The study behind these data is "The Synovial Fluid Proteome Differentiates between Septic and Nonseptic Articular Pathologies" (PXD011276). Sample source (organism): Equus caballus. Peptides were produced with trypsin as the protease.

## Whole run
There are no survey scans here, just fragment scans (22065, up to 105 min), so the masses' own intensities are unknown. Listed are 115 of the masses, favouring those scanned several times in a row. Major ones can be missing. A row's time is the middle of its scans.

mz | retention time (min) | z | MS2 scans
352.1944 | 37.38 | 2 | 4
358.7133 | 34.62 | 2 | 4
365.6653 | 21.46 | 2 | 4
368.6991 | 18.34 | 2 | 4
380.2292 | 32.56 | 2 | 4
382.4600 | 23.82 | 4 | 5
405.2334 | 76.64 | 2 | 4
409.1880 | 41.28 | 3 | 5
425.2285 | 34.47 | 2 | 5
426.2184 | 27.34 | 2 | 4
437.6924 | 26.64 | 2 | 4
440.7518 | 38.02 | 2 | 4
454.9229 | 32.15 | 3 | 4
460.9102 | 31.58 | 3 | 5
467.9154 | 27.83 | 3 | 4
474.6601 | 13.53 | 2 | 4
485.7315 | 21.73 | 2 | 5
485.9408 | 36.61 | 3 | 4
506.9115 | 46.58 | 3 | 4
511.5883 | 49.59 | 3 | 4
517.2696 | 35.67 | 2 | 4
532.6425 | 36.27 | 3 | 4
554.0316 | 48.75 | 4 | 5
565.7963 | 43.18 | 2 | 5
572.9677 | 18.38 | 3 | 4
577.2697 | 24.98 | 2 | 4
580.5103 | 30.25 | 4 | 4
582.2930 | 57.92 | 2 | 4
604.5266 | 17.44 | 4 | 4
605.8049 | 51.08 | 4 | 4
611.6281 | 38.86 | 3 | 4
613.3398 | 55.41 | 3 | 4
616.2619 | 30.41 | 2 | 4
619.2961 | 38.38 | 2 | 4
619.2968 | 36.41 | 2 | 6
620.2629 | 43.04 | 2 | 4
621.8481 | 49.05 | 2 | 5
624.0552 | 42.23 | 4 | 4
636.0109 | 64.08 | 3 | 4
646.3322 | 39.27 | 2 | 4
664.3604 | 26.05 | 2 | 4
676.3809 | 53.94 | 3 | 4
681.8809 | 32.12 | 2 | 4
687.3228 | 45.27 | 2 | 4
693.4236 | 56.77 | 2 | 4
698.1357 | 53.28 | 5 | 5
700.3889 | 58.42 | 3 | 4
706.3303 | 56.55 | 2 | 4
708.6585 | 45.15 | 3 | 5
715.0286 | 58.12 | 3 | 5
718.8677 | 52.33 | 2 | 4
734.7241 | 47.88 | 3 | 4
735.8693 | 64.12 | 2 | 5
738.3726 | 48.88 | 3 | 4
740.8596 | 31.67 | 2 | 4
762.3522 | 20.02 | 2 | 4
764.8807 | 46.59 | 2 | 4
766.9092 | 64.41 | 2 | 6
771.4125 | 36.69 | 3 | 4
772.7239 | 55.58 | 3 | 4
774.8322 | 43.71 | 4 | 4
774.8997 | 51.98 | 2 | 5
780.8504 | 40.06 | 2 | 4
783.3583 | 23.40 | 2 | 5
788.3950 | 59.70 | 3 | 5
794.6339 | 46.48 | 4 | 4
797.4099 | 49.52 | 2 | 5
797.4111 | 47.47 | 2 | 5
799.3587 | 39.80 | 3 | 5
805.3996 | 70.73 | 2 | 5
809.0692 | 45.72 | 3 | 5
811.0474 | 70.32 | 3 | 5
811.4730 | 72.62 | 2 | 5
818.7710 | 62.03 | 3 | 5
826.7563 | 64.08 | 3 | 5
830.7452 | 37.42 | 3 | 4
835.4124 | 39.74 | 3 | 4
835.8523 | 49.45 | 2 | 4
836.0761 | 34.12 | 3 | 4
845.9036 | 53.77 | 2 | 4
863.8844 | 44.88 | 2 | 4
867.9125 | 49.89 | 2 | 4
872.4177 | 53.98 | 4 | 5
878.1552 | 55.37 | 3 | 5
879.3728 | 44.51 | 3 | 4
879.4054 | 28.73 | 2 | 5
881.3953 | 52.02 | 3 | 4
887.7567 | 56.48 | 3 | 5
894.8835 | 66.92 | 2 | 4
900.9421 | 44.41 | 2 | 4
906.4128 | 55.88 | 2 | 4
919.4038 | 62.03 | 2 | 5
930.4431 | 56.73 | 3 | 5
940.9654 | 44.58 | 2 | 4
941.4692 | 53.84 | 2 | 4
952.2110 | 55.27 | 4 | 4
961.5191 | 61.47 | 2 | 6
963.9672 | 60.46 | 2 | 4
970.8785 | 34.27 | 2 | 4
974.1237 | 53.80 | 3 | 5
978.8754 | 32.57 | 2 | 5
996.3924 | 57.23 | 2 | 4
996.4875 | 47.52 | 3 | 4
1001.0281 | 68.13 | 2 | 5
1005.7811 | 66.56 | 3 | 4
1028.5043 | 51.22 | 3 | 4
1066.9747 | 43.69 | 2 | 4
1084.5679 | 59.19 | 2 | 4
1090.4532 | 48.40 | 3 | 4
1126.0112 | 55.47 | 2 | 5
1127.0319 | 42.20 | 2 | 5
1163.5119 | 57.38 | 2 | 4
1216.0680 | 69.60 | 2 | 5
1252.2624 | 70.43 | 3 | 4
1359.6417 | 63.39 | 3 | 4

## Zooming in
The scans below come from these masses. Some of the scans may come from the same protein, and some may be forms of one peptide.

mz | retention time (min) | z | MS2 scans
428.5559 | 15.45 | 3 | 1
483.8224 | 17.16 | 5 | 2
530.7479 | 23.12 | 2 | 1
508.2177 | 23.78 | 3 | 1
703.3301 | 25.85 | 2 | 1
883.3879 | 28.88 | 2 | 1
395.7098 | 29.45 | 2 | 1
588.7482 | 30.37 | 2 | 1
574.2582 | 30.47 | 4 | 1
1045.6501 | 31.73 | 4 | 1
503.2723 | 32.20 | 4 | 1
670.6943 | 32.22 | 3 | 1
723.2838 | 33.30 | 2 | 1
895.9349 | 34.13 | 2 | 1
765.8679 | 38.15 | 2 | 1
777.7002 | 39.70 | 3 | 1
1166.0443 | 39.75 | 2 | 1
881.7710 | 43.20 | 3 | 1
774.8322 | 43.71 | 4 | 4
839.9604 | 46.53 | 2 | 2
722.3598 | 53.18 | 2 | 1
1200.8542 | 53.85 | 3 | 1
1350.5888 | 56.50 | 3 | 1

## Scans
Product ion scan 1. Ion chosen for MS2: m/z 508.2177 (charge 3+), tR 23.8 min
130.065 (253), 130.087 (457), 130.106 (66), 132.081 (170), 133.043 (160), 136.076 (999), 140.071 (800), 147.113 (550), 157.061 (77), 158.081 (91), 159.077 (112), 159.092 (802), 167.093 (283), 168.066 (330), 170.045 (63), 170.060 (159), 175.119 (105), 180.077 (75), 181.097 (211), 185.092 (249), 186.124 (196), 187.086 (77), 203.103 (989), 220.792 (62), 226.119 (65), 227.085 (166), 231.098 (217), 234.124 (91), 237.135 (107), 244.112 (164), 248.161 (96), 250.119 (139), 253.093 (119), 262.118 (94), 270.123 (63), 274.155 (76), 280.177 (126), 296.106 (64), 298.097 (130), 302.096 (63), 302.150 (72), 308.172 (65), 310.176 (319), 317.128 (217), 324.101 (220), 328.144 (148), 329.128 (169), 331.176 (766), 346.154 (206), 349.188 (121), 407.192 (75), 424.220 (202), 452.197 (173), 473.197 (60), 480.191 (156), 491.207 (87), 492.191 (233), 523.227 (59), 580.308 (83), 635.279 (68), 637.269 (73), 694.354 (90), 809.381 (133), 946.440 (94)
Fragment assignments: 147.11 (y1) | 310.18 (y2) | 424.22 (y3) | 580.31 (y5) | 694.35 (y6) | 809.38 (y7) | 946.44 (y8) | 231.10 (b2) | 130.09 (y1-NH3) | 407.19 (y3-NH3) | 203.10 (a2) | 133.04 (imm C(cam)) | 136.08 (imm Y) | 159.09 (imm W)
Match: TEWC[+57.0215]HDNGVNYK [confident]

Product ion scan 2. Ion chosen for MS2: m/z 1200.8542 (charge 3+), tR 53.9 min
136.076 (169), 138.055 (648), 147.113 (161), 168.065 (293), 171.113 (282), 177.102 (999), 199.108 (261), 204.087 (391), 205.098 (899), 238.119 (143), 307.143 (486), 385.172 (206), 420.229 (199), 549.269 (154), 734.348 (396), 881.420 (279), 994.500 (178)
Fragment assignments: 147.11 (y1) | 307.14 (y2) | 420.23 (y3) | 549.27 (y4) | 734.35 (y6) | 881.42 (y7) | 994.50 (y8) | 205.10 (b2) | 177.10 (a2) | 171.11 (internal-PT-CO) | 199.11 (internal-PT) | 385.17 (internal-PTGE) | 136.08 (imm Y)
Match: GFVPTGESSYDGDGENYKDADEC[+57.0215]LLFGQEIC[+57.0215]K [fairly confident]

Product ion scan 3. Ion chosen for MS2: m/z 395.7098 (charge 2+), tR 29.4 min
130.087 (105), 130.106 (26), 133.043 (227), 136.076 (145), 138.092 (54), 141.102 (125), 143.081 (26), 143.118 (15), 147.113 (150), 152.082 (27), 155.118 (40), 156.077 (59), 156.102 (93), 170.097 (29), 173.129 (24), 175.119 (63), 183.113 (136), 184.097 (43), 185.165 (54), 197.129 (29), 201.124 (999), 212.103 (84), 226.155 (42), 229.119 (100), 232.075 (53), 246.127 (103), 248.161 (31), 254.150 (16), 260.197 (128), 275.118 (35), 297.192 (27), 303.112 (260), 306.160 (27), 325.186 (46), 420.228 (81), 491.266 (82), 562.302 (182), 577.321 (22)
Fragment assignments: 147.11 (y1) | 260.20 (y2) | 420.23 (y3) | 491.27 (y4) | 562.30 (y5) | 229.12 (b2) | 130.09 (y1-NH3) | 201.12 (a2) | 143.08 (internal-AA) | 232.08 (internal-AC[+57.0215]) | 303.11 (internal-AAC[+57.0215]) | 133.04 (imm C(cam))
Match: DLAAC[+57.0215]IK [fairly confident]

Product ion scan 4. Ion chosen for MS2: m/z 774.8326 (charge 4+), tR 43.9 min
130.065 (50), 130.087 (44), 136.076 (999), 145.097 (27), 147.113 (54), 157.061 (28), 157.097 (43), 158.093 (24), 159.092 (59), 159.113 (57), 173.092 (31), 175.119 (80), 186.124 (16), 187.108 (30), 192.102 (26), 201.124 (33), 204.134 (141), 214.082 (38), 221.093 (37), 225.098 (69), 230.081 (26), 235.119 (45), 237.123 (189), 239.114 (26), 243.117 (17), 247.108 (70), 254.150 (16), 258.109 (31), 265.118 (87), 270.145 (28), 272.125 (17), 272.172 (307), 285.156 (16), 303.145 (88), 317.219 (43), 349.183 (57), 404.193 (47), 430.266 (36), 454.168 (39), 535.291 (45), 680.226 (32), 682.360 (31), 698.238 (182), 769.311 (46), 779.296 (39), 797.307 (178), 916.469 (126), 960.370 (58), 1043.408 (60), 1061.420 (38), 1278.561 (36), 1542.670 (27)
Fragment assignments: 147.11 (y1) | 204.13 (y2) | 317.22 (y3) | 159.11 (y3²⁺) | 535.29 (y5) | 682.36 (y6) | 916.47 (y8) | 1278.56 (y11) | 1542.67 (y13) | 225.10 (b2) | 454.17 (b5) | 698.24 (b7) | 797.31 (b8) | 960.37 (b9) | 1061.42 (b10) | 130.09 (y1-NH3) | 186.12 (y2-H2O) | 187.11 (y2-NH3) | 680.23 (b7-H2O) | 779.30 (b8-H2O) | 1043.41 (b10-H2O) | 769.31 (a8) | 201.12 (internal-VT) | 221.09 (internal-YG) | 235.12 (internal-PH) | 237.12 (internal-YT-CO) | 247.11 (internal-YT-H2O) | 265.12 (internal-YT) | 136.08 (imm Y)
Match: HSGGDEDVYTYGSSVTYSC[+57.0215]DPHFSMIGK [leaning]

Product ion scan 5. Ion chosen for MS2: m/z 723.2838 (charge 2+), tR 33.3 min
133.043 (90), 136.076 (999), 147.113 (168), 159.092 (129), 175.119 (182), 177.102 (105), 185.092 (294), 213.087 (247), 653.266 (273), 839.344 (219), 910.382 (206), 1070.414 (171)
Fragment assignments: 175.12 (y1) | 653.27 (y6) | 839.34 (y7) | 910.38 (y8) | 1070.41 (y9) | 213.09 (b2) | 185.09 (a2) | 133.04 (imm C(cam)) | 136.08 (imm Y) | 159.09 (imm W)
Match: DPYC[+57.0215]AWSGSSC[+57.0215]R [confident]

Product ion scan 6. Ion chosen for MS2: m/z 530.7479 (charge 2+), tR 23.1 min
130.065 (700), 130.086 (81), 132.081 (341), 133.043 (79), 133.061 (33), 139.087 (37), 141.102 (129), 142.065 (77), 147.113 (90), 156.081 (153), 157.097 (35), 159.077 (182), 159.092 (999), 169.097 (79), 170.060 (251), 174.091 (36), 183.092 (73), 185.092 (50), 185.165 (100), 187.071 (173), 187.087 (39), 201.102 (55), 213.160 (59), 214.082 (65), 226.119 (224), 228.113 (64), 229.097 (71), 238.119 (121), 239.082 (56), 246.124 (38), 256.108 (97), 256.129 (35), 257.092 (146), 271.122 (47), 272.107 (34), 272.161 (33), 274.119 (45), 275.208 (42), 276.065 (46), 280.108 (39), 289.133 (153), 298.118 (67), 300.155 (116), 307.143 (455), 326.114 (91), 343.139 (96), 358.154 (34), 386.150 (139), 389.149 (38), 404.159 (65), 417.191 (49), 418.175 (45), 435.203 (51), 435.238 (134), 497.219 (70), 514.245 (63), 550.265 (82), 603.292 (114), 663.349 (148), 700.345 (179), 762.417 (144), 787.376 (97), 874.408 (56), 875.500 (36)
Fragment assignments: 147.11 (y1) | 307.14 (y2) | 435.20 (y3) | 603.29 (y5) | 700.35 (y6) | 787.38 (y7) | 874.41 (y8) | 274.12 (b2) | 130.09 (y1-NH3) | 289.13 (y2-H2O) | 417.19 (y3-H2O) | 418.18 (y3-NH3) | 514.25 (y4-H2O) | 256.11 (b2-H2O) | 343.14 (b3-H2O) | 246.12 (a2) | 238.12 (internal-SPA-H2O) | 256.13 (internal-SPA) | 386.15 (internal-PQC[+57.0215]) | 133.04 (imm C(cam)) | 159.09 (imm W)
Match: WSSPAPQC[+57.0215]K [confident]
Looks chimeric with: DAIVLDC[+57.0215]KK, charge 2, m/z 531.29; its peaks: 187.07 (b2) | 275.21 (y2) | 300.16 (b3) | 435.24 (y3) | 550.27 (y4) | 663.35 (y5) | 762.42 (y6) | 875.50 (y7)

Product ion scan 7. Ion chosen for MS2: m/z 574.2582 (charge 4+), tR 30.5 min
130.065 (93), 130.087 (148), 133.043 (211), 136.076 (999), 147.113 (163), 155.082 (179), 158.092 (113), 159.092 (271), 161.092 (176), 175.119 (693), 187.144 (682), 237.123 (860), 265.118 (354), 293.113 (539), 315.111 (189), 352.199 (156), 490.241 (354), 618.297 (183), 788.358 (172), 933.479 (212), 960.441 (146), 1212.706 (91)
Fragment assignments: nothing assigned
Match: not identified

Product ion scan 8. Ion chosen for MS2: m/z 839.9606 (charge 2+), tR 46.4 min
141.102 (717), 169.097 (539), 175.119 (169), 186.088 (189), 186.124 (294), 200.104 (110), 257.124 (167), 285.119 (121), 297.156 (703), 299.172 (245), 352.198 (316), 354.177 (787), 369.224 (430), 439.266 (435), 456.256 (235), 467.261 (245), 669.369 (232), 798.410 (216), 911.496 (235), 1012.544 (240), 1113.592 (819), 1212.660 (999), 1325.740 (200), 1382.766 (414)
Fragment assignments: 175.12 (y1) | 369.22 (y3) | 456.26 (y4) | 669.37 (y6) | 798.41 (y7) | 911.50 (y8) | 1012.54 (y9) | 1113.59 (y10) | 1212.66 (y11) | 1325.74 (y12) | 1382.77 (y13) | 169.10 (b2) | 297.16 (b3) | 354.18 (b4) | 467.26 (b5) | 352.20 (y3-NH3) | 141.10 (a2) | 439.27 (a5) | 186.09 (internal-QG) | 200.10 (internal-AQ) | 257.12 (internal-AQG) | 299.17 (internal-QGI)
Match: PAQGIVTTLENVSPPR [confident]

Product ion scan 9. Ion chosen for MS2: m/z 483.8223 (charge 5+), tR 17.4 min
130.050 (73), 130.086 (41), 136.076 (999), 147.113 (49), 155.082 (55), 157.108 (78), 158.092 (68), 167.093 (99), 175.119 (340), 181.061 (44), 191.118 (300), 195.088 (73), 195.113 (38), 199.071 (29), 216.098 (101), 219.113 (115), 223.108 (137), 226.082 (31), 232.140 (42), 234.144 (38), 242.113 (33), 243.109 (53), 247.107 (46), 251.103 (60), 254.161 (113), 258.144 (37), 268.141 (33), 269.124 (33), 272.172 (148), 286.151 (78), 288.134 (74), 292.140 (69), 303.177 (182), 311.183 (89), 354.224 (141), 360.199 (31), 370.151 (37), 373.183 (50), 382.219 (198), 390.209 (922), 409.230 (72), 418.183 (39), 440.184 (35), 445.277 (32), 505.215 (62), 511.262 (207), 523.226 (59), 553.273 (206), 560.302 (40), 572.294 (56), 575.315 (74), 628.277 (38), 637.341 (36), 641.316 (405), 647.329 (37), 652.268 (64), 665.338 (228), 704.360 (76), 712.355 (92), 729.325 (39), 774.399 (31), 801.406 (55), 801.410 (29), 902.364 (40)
Fragment assignments: 175.12 (y1) | 303.18 (y2) | 390.21 (y3) | 553.27 (y4) | 254.16 (b2) | 311.18 (b3) | 382.22 (b4) | 511.26 (b5) | 665.34 (b7) | 729.33 (b15²⁺) | 157.11 (y1-H2O) | 158.09 (y1-NH3) | 286.15 (y2-NH3) | 373.18 (y3-NH3) | 647.33 (b7-H2O) | 354.22 (a4) | 637.34 (a7) | 155.08 (internal-PG) | 167.09 (internal-GH-CO) | 195.09 (internal-GH) | 216.10 (internal-SQ) | 223.11 (internal-SY-CO) | 243.11 (internal-NQ) | 251.10 (internal-SY) | 292.14 (internal-PGH) | 136.08 (imm Y)
Match: RPGAEPGHEGSTGHSYNQYSQR [confident]

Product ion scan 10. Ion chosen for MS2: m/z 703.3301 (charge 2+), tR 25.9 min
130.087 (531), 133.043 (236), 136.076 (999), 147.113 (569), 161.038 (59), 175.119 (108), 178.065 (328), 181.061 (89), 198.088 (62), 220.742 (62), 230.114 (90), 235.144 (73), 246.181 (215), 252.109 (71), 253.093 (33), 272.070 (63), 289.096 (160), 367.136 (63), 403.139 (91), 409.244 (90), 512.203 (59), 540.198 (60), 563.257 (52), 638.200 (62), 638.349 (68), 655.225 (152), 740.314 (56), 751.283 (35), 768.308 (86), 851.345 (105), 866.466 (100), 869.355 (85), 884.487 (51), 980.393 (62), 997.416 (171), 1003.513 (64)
Fragment assignments: 147.11 (y1) | 246.18 (y2) | 409.24 (y3) | 638.35 (y5) | 866.47 (y7) | 1003.51 (y8) | 289.10 (b2) | 403.14 (b3) | 540.20 (b4) | 655.23 (b5) | 768.31 (b6) | 869.36 (b7) | 997.42 (b8) | 130.09 (y1-NH3) | 272.07 (b2-NH3) | 638.20 (b5-NH3) | 751.28 (b6-NH3) | 851.35 (b7-H2O) | 980.39 (b8-NH3) | 133.04 (a1) | 512.20 (a4) | 740.31 (a6) | 230.11 (internal-TQ) | 252.11 (internal-NH) | 253.09 (internal-HD) | 367.14 (internal-NHD) | 136.08 (imm Y)
Match: C[+57.0215]QNHDLTQYVK [confident]

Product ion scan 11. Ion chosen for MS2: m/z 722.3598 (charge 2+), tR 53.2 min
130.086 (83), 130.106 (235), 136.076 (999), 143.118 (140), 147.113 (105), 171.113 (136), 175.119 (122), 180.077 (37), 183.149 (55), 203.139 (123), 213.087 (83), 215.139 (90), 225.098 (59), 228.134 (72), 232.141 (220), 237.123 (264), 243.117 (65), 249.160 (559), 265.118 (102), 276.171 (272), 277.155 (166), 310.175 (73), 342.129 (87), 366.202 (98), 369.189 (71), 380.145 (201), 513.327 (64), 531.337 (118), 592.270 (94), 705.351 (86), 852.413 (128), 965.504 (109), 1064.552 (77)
Fragment assignments: 175.12 (y1) | 232.14 (y2) | 592.27 (y6) | 705.35 (y7) | 852.41 (y8) | 965.50 (y9) | 265.12 (b2) | 380.15 (b3) | 237.12 (a2) | 143.12 (internal-LG-CO) | 171.11 (internal-LG) | 136.08 (imm Y)
Match: TYDVLFLGTSDGR [confident]

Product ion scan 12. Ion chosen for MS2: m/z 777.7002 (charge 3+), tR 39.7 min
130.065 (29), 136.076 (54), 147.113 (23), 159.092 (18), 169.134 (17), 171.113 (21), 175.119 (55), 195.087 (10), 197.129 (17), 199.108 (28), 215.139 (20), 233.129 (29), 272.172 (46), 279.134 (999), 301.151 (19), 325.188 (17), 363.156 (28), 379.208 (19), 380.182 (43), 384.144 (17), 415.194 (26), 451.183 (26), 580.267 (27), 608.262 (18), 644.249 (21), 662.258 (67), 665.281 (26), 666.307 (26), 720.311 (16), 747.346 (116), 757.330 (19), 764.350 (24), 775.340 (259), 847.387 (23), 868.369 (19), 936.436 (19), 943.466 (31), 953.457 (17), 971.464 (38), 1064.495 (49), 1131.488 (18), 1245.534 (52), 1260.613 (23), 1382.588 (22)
Fragment assignments: 279.13 (y2) | 380.18 (y3) | 415.19 (b3) | 662.26 (b5) | 775.34 (b6) | 971.46 (b8) | 1131.49 (b9) | 1245.53 (b11) | 1382.59 (b12) | 720.31 (b13²⁺) | 644.25 (b5-H2O) | 757.33 (b6-H2O) | 953.46 (b8-H2O) | 747.35 (a6) | 943.47 (a8) | 169.13 (internal-PV-CO) | 171.11 (internal-TP-CO) | 195.09 (internal-GH) | 197.13 (internal-PV) | 199.11 (internal-TP) | 215.14 (internal-LT) | 301.15 (internal-TAQ) | 608.26 (internal-PVC[+57.0215]GGH) | 136.08 (imm Y)
Match: REEC[+57.0215]SIPVC[+57.0215]GGHGVTAQLTPY [confident]

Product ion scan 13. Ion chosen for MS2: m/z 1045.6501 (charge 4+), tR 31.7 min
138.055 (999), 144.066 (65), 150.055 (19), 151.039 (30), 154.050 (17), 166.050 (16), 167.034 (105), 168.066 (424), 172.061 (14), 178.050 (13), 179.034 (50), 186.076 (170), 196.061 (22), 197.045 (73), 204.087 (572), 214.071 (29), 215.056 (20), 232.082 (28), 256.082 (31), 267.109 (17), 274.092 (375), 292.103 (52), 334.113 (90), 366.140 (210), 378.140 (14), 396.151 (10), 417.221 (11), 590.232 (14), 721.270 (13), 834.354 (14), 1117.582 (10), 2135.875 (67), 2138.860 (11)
Fragment assignments: nothing assigned
Match: no confident match

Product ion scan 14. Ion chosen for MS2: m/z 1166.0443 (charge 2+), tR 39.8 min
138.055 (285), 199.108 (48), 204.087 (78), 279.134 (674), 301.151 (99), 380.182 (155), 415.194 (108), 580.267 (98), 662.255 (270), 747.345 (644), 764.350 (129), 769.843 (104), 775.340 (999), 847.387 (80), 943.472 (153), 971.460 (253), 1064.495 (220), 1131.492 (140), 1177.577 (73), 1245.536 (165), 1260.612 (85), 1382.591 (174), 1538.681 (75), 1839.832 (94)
Same neutral mass as scan 12, in a different charge state and at about the same time. Recurring here: that scan's b5, b6, b8, b9, b11, b12, y2 and y3.
Fragment assignments: 279.13 (y2) | 380.18 (y3) | 415.19 (b3) | 662.26 (b5) | 775.34 (b6) | 971.46 (b8) | 1131.49 (b9) | 1245.54 (b11) | 1382.59 (b12) | 1538.68 (b14) | 769.84 (b14²⁺) | 747.35 (a6) | 943.47 (a8) | 199.11 (internal-TP) | 301.15 (internal-TAQ)
Match: REEC[+57.0215]SIPVC[+57.0215]GGHGVTAQLTPY [confident]

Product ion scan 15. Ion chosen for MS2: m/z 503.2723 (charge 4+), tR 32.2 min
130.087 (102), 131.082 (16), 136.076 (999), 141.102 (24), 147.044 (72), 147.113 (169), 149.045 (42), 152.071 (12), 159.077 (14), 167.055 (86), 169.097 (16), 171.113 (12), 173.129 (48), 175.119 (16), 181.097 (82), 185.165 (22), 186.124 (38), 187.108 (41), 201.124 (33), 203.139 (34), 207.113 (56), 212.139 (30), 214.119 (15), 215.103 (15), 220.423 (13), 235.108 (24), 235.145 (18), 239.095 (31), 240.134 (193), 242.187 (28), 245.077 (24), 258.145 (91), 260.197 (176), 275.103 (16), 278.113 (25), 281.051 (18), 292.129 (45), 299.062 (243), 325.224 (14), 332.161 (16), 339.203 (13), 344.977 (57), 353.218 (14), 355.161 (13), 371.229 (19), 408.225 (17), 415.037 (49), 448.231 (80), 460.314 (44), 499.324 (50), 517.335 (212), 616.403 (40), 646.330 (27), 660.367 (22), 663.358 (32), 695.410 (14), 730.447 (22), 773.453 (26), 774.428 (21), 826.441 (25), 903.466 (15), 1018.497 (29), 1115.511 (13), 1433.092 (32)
Fragment assignments: 147.11 (y1) | 260.20 (y2) | 460.31 (y4) | 517.34 (y5) | 616.40 (y6) | 730.45 (y7) | 292.13 (b2) | 448.23 (b3) | 646.33 (b5) | 774.43 (b6) | 903.47 (b7) | 1018.50 (b8) | 130.09 (y1-NH3) | 242.19 (y2-H2O) | 499.32 (y5-H2O) | 275.10 (b2-NH3) | 131.08 (internal-GT-CO) | 159.08 (internal-GT) | 173.13 (internal-TV-CO) | 186.12 (internal-NV-CO) | 187.11 (internal-DV-CO) | 201.12 (internal-TV) | 214.12 (internal-NV) | 215.10 (internal-DV) | 240.13 (internal-KE-H2O) | 245.08 (internal-ED) | 258.15 (internal-KE) | 278.11 (internal-YN) | 371.23 (internal-GTVL) | 136.08 (imm Y)
Match: YQRPTKEDVYNVGTVLK [confident]

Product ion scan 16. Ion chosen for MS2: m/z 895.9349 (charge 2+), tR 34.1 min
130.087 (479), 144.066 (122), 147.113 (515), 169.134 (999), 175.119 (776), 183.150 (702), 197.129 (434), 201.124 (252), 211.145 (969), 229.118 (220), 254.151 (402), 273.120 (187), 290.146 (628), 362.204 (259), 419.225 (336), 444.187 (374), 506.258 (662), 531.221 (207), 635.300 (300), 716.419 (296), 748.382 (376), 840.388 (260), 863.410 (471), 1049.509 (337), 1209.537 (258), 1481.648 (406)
Fragment assignments: 147.11 (y1) | 362.20 (y4) | 419.23 (y5) | 506.26 (y6) | 635.30 (y7) | 748.38 (y8) | 863.41 (y9) | 1049.51 (y11) | 1209.54 (y12) | 1481.65 (y15) | 211.15 (b2) | 130.09 (y1-NH3) | 201.12 (y2-NH3) | 183.15 (a2) | 169.13 (internal-PV-CO) | 197.13 (internal-PV) | 229.12 (internal-DL) | 254.15 (internal-PVG) | 273.12 (internal-GSQ)
Match: LPVGSQC[+57.0215]SVDLESGSGAK [confident]

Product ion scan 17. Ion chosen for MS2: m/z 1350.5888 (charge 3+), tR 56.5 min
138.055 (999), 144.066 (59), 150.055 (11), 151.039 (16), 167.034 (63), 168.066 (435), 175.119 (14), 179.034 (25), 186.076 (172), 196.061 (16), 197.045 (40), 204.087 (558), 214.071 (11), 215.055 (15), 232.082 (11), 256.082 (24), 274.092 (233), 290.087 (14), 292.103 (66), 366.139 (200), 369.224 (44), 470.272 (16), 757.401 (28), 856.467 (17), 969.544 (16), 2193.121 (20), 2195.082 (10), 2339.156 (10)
Fragment assignments: 175.12 (y1) | 369.22 (y3) | 470.27 (y4) | 757.40 (y6) | 856.47 (y7) | 969.54 (y8) | 138.06 (HexNAc fragment) | 144.07 (HexNAc fragment) | 168.07 (HexNAc-2H2O) | 186.08 (HexNAc-H2O) | 204.09 (HexNAc) | 274.09 (NeuAc-H2O) | 292.10 (NeuAc) | 366.14 (HexHexNAc) | 2193.12 (Y1) | 2339.16 (Y1+Fuc)
Match: FIN[+2059.7349]ETESTVIVTWTPPR [fairly confident]

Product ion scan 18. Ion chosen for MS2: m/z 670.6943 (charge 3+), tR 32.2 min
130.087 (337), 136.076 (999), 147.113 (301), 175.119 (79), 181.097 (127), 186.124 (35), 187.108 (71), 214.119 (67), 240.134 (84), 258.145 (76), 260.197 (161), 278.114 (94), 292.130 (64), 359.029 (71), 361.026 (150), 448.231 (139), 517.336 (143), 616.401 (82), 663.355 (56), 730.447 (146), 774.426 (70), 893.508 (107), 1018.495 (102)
The same neutral mass as scan 15, in a different charge state and at about the same time. Recurring here: that scan's b3, b6, b8, y1, y2, y5, y6 and y7.
Fragment assignments: 147.11 (y1) | 260.20 (y2) | 517.34 (y5) | 616.40 (y6) | 730.45 (y7) | 893.51 (y8) | 292.13 (b2) | 448.23 (b3) | 774.43 (b6) | 1018.50 (b8) | 130.09 (y1-NH3) | 186.12 (internal-NV-CO) | 214.12 (internal-NV) | 240.13 (internal-KE-H2O) | 258.15 (internal-KE) | 278.11 (internal-YN) | 136.08 (imm Y)
Match: YQRPTKEDVYNVGTVLK [confident]

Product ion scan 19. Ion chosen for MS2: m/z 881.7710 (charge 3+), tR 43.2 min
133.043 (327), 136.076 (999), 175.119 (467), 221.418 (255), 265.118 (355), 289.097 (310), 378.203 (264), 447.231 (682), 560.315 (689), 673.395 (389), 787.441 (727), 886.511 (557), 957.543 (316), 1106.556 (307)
Fragment assignments: 175.12 (y1) | 447.23 (y4) | 560.32 (y5) | 673.40 (y6) | 787.44 (y7) | 886.51 (y8) | 957.54 (y9) | 1106.56 (b11) | 289.10 (internal-C[+57.0215]Q) | 133.04 (imm C(cam)) | 136.08 (imm Y)
Match: ISGVALHDQGQYEC[+57.0215]QAVNIIGSQR [fairly confident]

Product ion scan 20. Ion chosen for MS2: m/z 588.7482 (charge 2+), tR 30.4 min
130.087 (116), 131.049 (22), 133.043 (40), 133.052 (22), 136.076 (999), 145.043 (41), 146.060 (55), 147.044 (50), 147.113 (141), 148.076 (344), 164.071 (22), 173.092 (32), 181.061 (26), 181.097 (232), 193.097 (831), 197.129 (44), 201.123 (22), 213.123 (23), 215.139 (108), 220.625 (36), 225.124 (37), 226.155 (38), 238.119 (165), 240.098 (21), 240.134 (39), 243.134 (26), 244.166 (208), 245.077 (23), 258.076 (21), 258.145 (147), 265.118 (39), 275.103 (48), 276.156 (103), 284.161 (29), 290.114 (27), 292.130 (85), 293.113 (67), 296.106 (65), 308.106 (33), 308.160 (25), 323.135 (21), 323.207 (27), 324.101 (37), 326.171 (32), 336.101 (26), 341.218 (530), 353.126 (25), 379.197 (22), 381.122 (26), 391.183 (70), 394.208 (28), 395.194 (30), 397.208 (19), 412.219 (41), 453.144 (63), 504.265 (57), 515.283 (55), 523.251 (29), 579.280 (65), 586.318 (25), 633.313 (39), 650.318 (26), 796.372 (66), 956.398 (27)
Fragment assignments: nothing assigned
Match: no confident match

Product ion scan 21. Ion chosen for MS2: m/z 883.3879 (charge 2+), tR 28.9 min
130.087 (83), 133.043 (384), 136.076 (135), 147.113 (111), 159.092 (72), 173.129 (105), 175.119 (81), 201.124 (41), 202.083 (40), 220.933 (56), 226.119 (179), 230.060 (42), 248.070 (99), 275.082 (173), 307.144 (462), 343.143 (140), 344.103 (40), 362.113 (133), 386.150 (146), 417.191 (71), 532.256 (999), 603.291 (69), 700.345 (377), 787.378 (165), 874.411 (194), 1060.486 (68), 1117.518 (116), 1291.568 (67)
Against scan 6, the neutral mass is about 705.28 Da heavier. Shared peaks include scan 6's y1, y2, y5, y6, y7 and y8.
Fragment assignments: 147.11 (y1) | 307.14 (y2) | 532.26 (y4) | 603.29 (y5) | 700.35 (y6) | 787.38 (y7) | 874.41 (y8) | 1060.49 (y9) | 1117.52 (y10) | 1291.57 (y12) | 201.12 (b2) | 130.09 (y1-NH3) | 417.19 (y3-H2O) | 343.14 (b3-H2O) | 173.13 (a2) | 202.08 (internal-NS) | 226.12 (internal-PQ) | 230.06 (internal-SC[+57.0215]-H2O) | 248.07 (internal-SC[+57.0215]) | 275.08 (internal-C[+57.0215]N) | 344.10 (internal-SC[+57.0215]N-H2O) | 362.11 (internal-SC[+57.0215]N) | 386.15 (internal-PQC[+57.0215]) | 133.04 (imm C(cam)) | 159.09 (imm W)
Match: LSC[+57.0215]NSSGWSSPAPQC[+57.0215]K [confident]

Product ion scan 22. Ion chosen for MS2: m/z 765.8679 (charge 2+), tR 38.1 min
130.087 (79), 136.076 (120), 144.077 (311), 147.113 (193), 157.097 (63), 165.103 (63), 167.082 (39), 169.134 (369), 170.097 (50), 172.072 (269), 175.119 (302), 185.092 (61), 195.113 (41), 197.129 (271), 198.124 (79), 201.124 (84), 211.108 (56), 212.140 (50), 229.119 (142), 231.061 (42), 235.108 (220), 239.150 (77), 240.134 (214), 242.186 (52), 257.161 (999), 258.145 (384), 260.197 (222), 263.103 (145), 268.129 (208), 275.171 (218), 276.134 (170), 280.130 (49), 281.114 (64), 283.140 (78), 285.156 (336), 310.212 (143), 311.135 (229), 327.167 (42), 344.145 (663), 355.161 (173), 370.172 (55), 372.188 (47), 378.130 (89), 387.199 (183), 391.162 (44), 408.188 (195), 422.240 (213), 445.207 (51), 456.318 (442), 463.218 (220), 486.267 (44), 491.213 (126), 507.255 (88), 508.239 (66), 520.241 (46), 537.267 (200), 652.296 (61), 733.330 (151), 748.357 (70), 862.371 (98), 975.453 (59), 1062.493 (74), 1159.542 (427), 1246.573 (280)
Fragment assignments: 175.12 (y1) | 387.20 (y3) | 486.27 (y4) | 733.33 (y6) | 862.37 (y7) | 975.45 (y8) | 1062.49 (y9) | 1159.54 (y10) | 1246.57 (y11) | 172.07 (b1) | 285.16 (b2) | 372.19 (b3) | 370.17 (y3-NH3) | 268.13 (b2-NH3) | 355.16 (b3-NH3) | 144.08 (a1) | 257.16 (a2)
Match: [+57.0215]-NLSPSLESC[+57.0215]VPDR [leaning]

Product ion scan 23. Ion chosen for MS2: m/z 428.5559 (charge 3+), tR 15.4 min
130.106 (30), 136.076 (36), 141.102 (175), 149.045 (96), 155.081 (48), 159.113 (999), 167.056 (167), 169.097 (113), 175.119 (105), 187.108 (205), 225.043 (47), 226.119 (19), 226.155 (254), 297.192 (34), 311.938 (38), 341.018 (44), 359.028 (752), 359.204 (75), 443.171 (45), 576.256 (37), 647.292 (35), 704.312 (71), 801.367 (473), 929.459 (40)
Fragment assignments: 175.12 (y1) | 359.20 (y3) | 576.26 (y5) | 647.29 (y6) | 704.31 (y7) | 801.37 (y8) | 929.46 (y9) | 187.11 (b2) | 169.10 (b2-H2O) | 159.11 (a2) | 155.08 (internal-PG) | 226.12 (internal-PGA) | 226.16 (internal-PK) | 297.19 (internal-APK) | 443.17 (internal-PGAGC[+57.0215])
Match: SVAPKPGAGC[+57.0215]PSR [confident]

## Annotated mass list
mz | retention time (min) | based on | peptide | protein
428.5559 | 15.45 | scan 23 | SVAPKPGAGC[+57.0215]PSR | PXDN
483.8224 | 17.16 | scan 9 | RPGAEPGHEGSTGHSYNQYSQR | FN1
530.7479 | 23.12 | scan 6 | WSSPAPQC[+57.0215]K | C4BPA
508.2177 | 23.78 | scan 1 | TEWC[+57.0215]HDNGVNYK | a variant or close relative of FN1
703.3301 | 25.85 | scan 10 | C[+57.0215]QNHDLTQYVK | LYZ
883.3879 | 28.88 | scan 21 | LSC[+57.0215]NSSGWSSPAPQC[+57.0215]K | C4BPA
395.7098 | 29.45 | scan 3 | DLAAC[+57.0215]IK | IDH1
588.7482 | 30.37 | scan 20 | unknown | -
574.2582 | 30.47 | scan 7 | unknown | -
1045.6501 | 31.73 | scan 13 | unknown | -
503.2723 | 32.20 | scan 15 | YQRPTKEDVYNVGTVLK | C4BPA
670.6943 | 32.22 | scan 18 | YQRPTKEDVYNVGTVLK | C4BPA
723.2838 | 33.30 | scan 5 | DPYC[+57.0215]AWSGSSC[+57.0215]R | SEMA4B
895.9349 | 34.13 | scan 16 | LPVGSQC[+57.0215]SVDLESGSGAK | TNC
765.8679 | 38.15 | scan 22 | [+57.0215]-NLSPSLESC[+57.0215]VPDR (uncertain) | Prothrombin (F7BFJ1), if the peptide is right
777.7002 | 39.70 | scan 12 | REEC[+57.0215]SIPVC[+57.0215]GGHGVTAQLTPY | Prothrombin (F7BFJ1)
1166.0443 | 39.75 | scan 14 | REEC[+57.0215]SIPVC[+57.0215]GGHGVTAQLTPY | Prothrombin (F7BFJ1)
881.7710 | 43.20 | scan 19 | ISGVALHDQGQYEC[+57.0215]QAVNIIGSQR | PXDN
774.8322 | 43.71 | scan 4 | HSGGDEDVYTYGSSVTYSC[+57.0215]DPHFSMIGK (uncertain) | -
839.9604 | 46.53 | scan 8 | PAQGIVTTLENVSPPR | FN1
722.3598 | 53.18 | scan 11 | TYDVLFLGTSDGR | SEMA4B
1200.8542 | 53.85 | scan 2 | GFVPTGESSYDGDGENYKDADEC[+57.0215]LLFGQEIC[+57.0215]K | LTBP1
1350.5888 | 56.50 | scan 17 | FIN[+2059.7349]ETESTVIVTWTPPR | FN1

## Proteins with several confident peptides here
- Scans 1, 8, 9 and 17: 4 peptides of Fibronectin (FN1, Q28377) or of its close relatives.
- Scans 5 and 11: 2 peptides of Semaphorin-4B (SEMA4B, F6UP61). These scans cover residues 449-461 and 529-540 of its 826 residues.
- Scans 6, 15, 18 and 21: 3 peptides of Complement component 4 binding protein alpha (C4BPA, A0A3Q2HVB6). These scans cover residues 433-449 and 583-598 of its 714 residues.
- Scans 19 and 23: 2 peptides of Lactoperoxidase (PXDN, A0A9L0TF86). These scans cover residues 78-90 and 540-563 of its 1530 residues.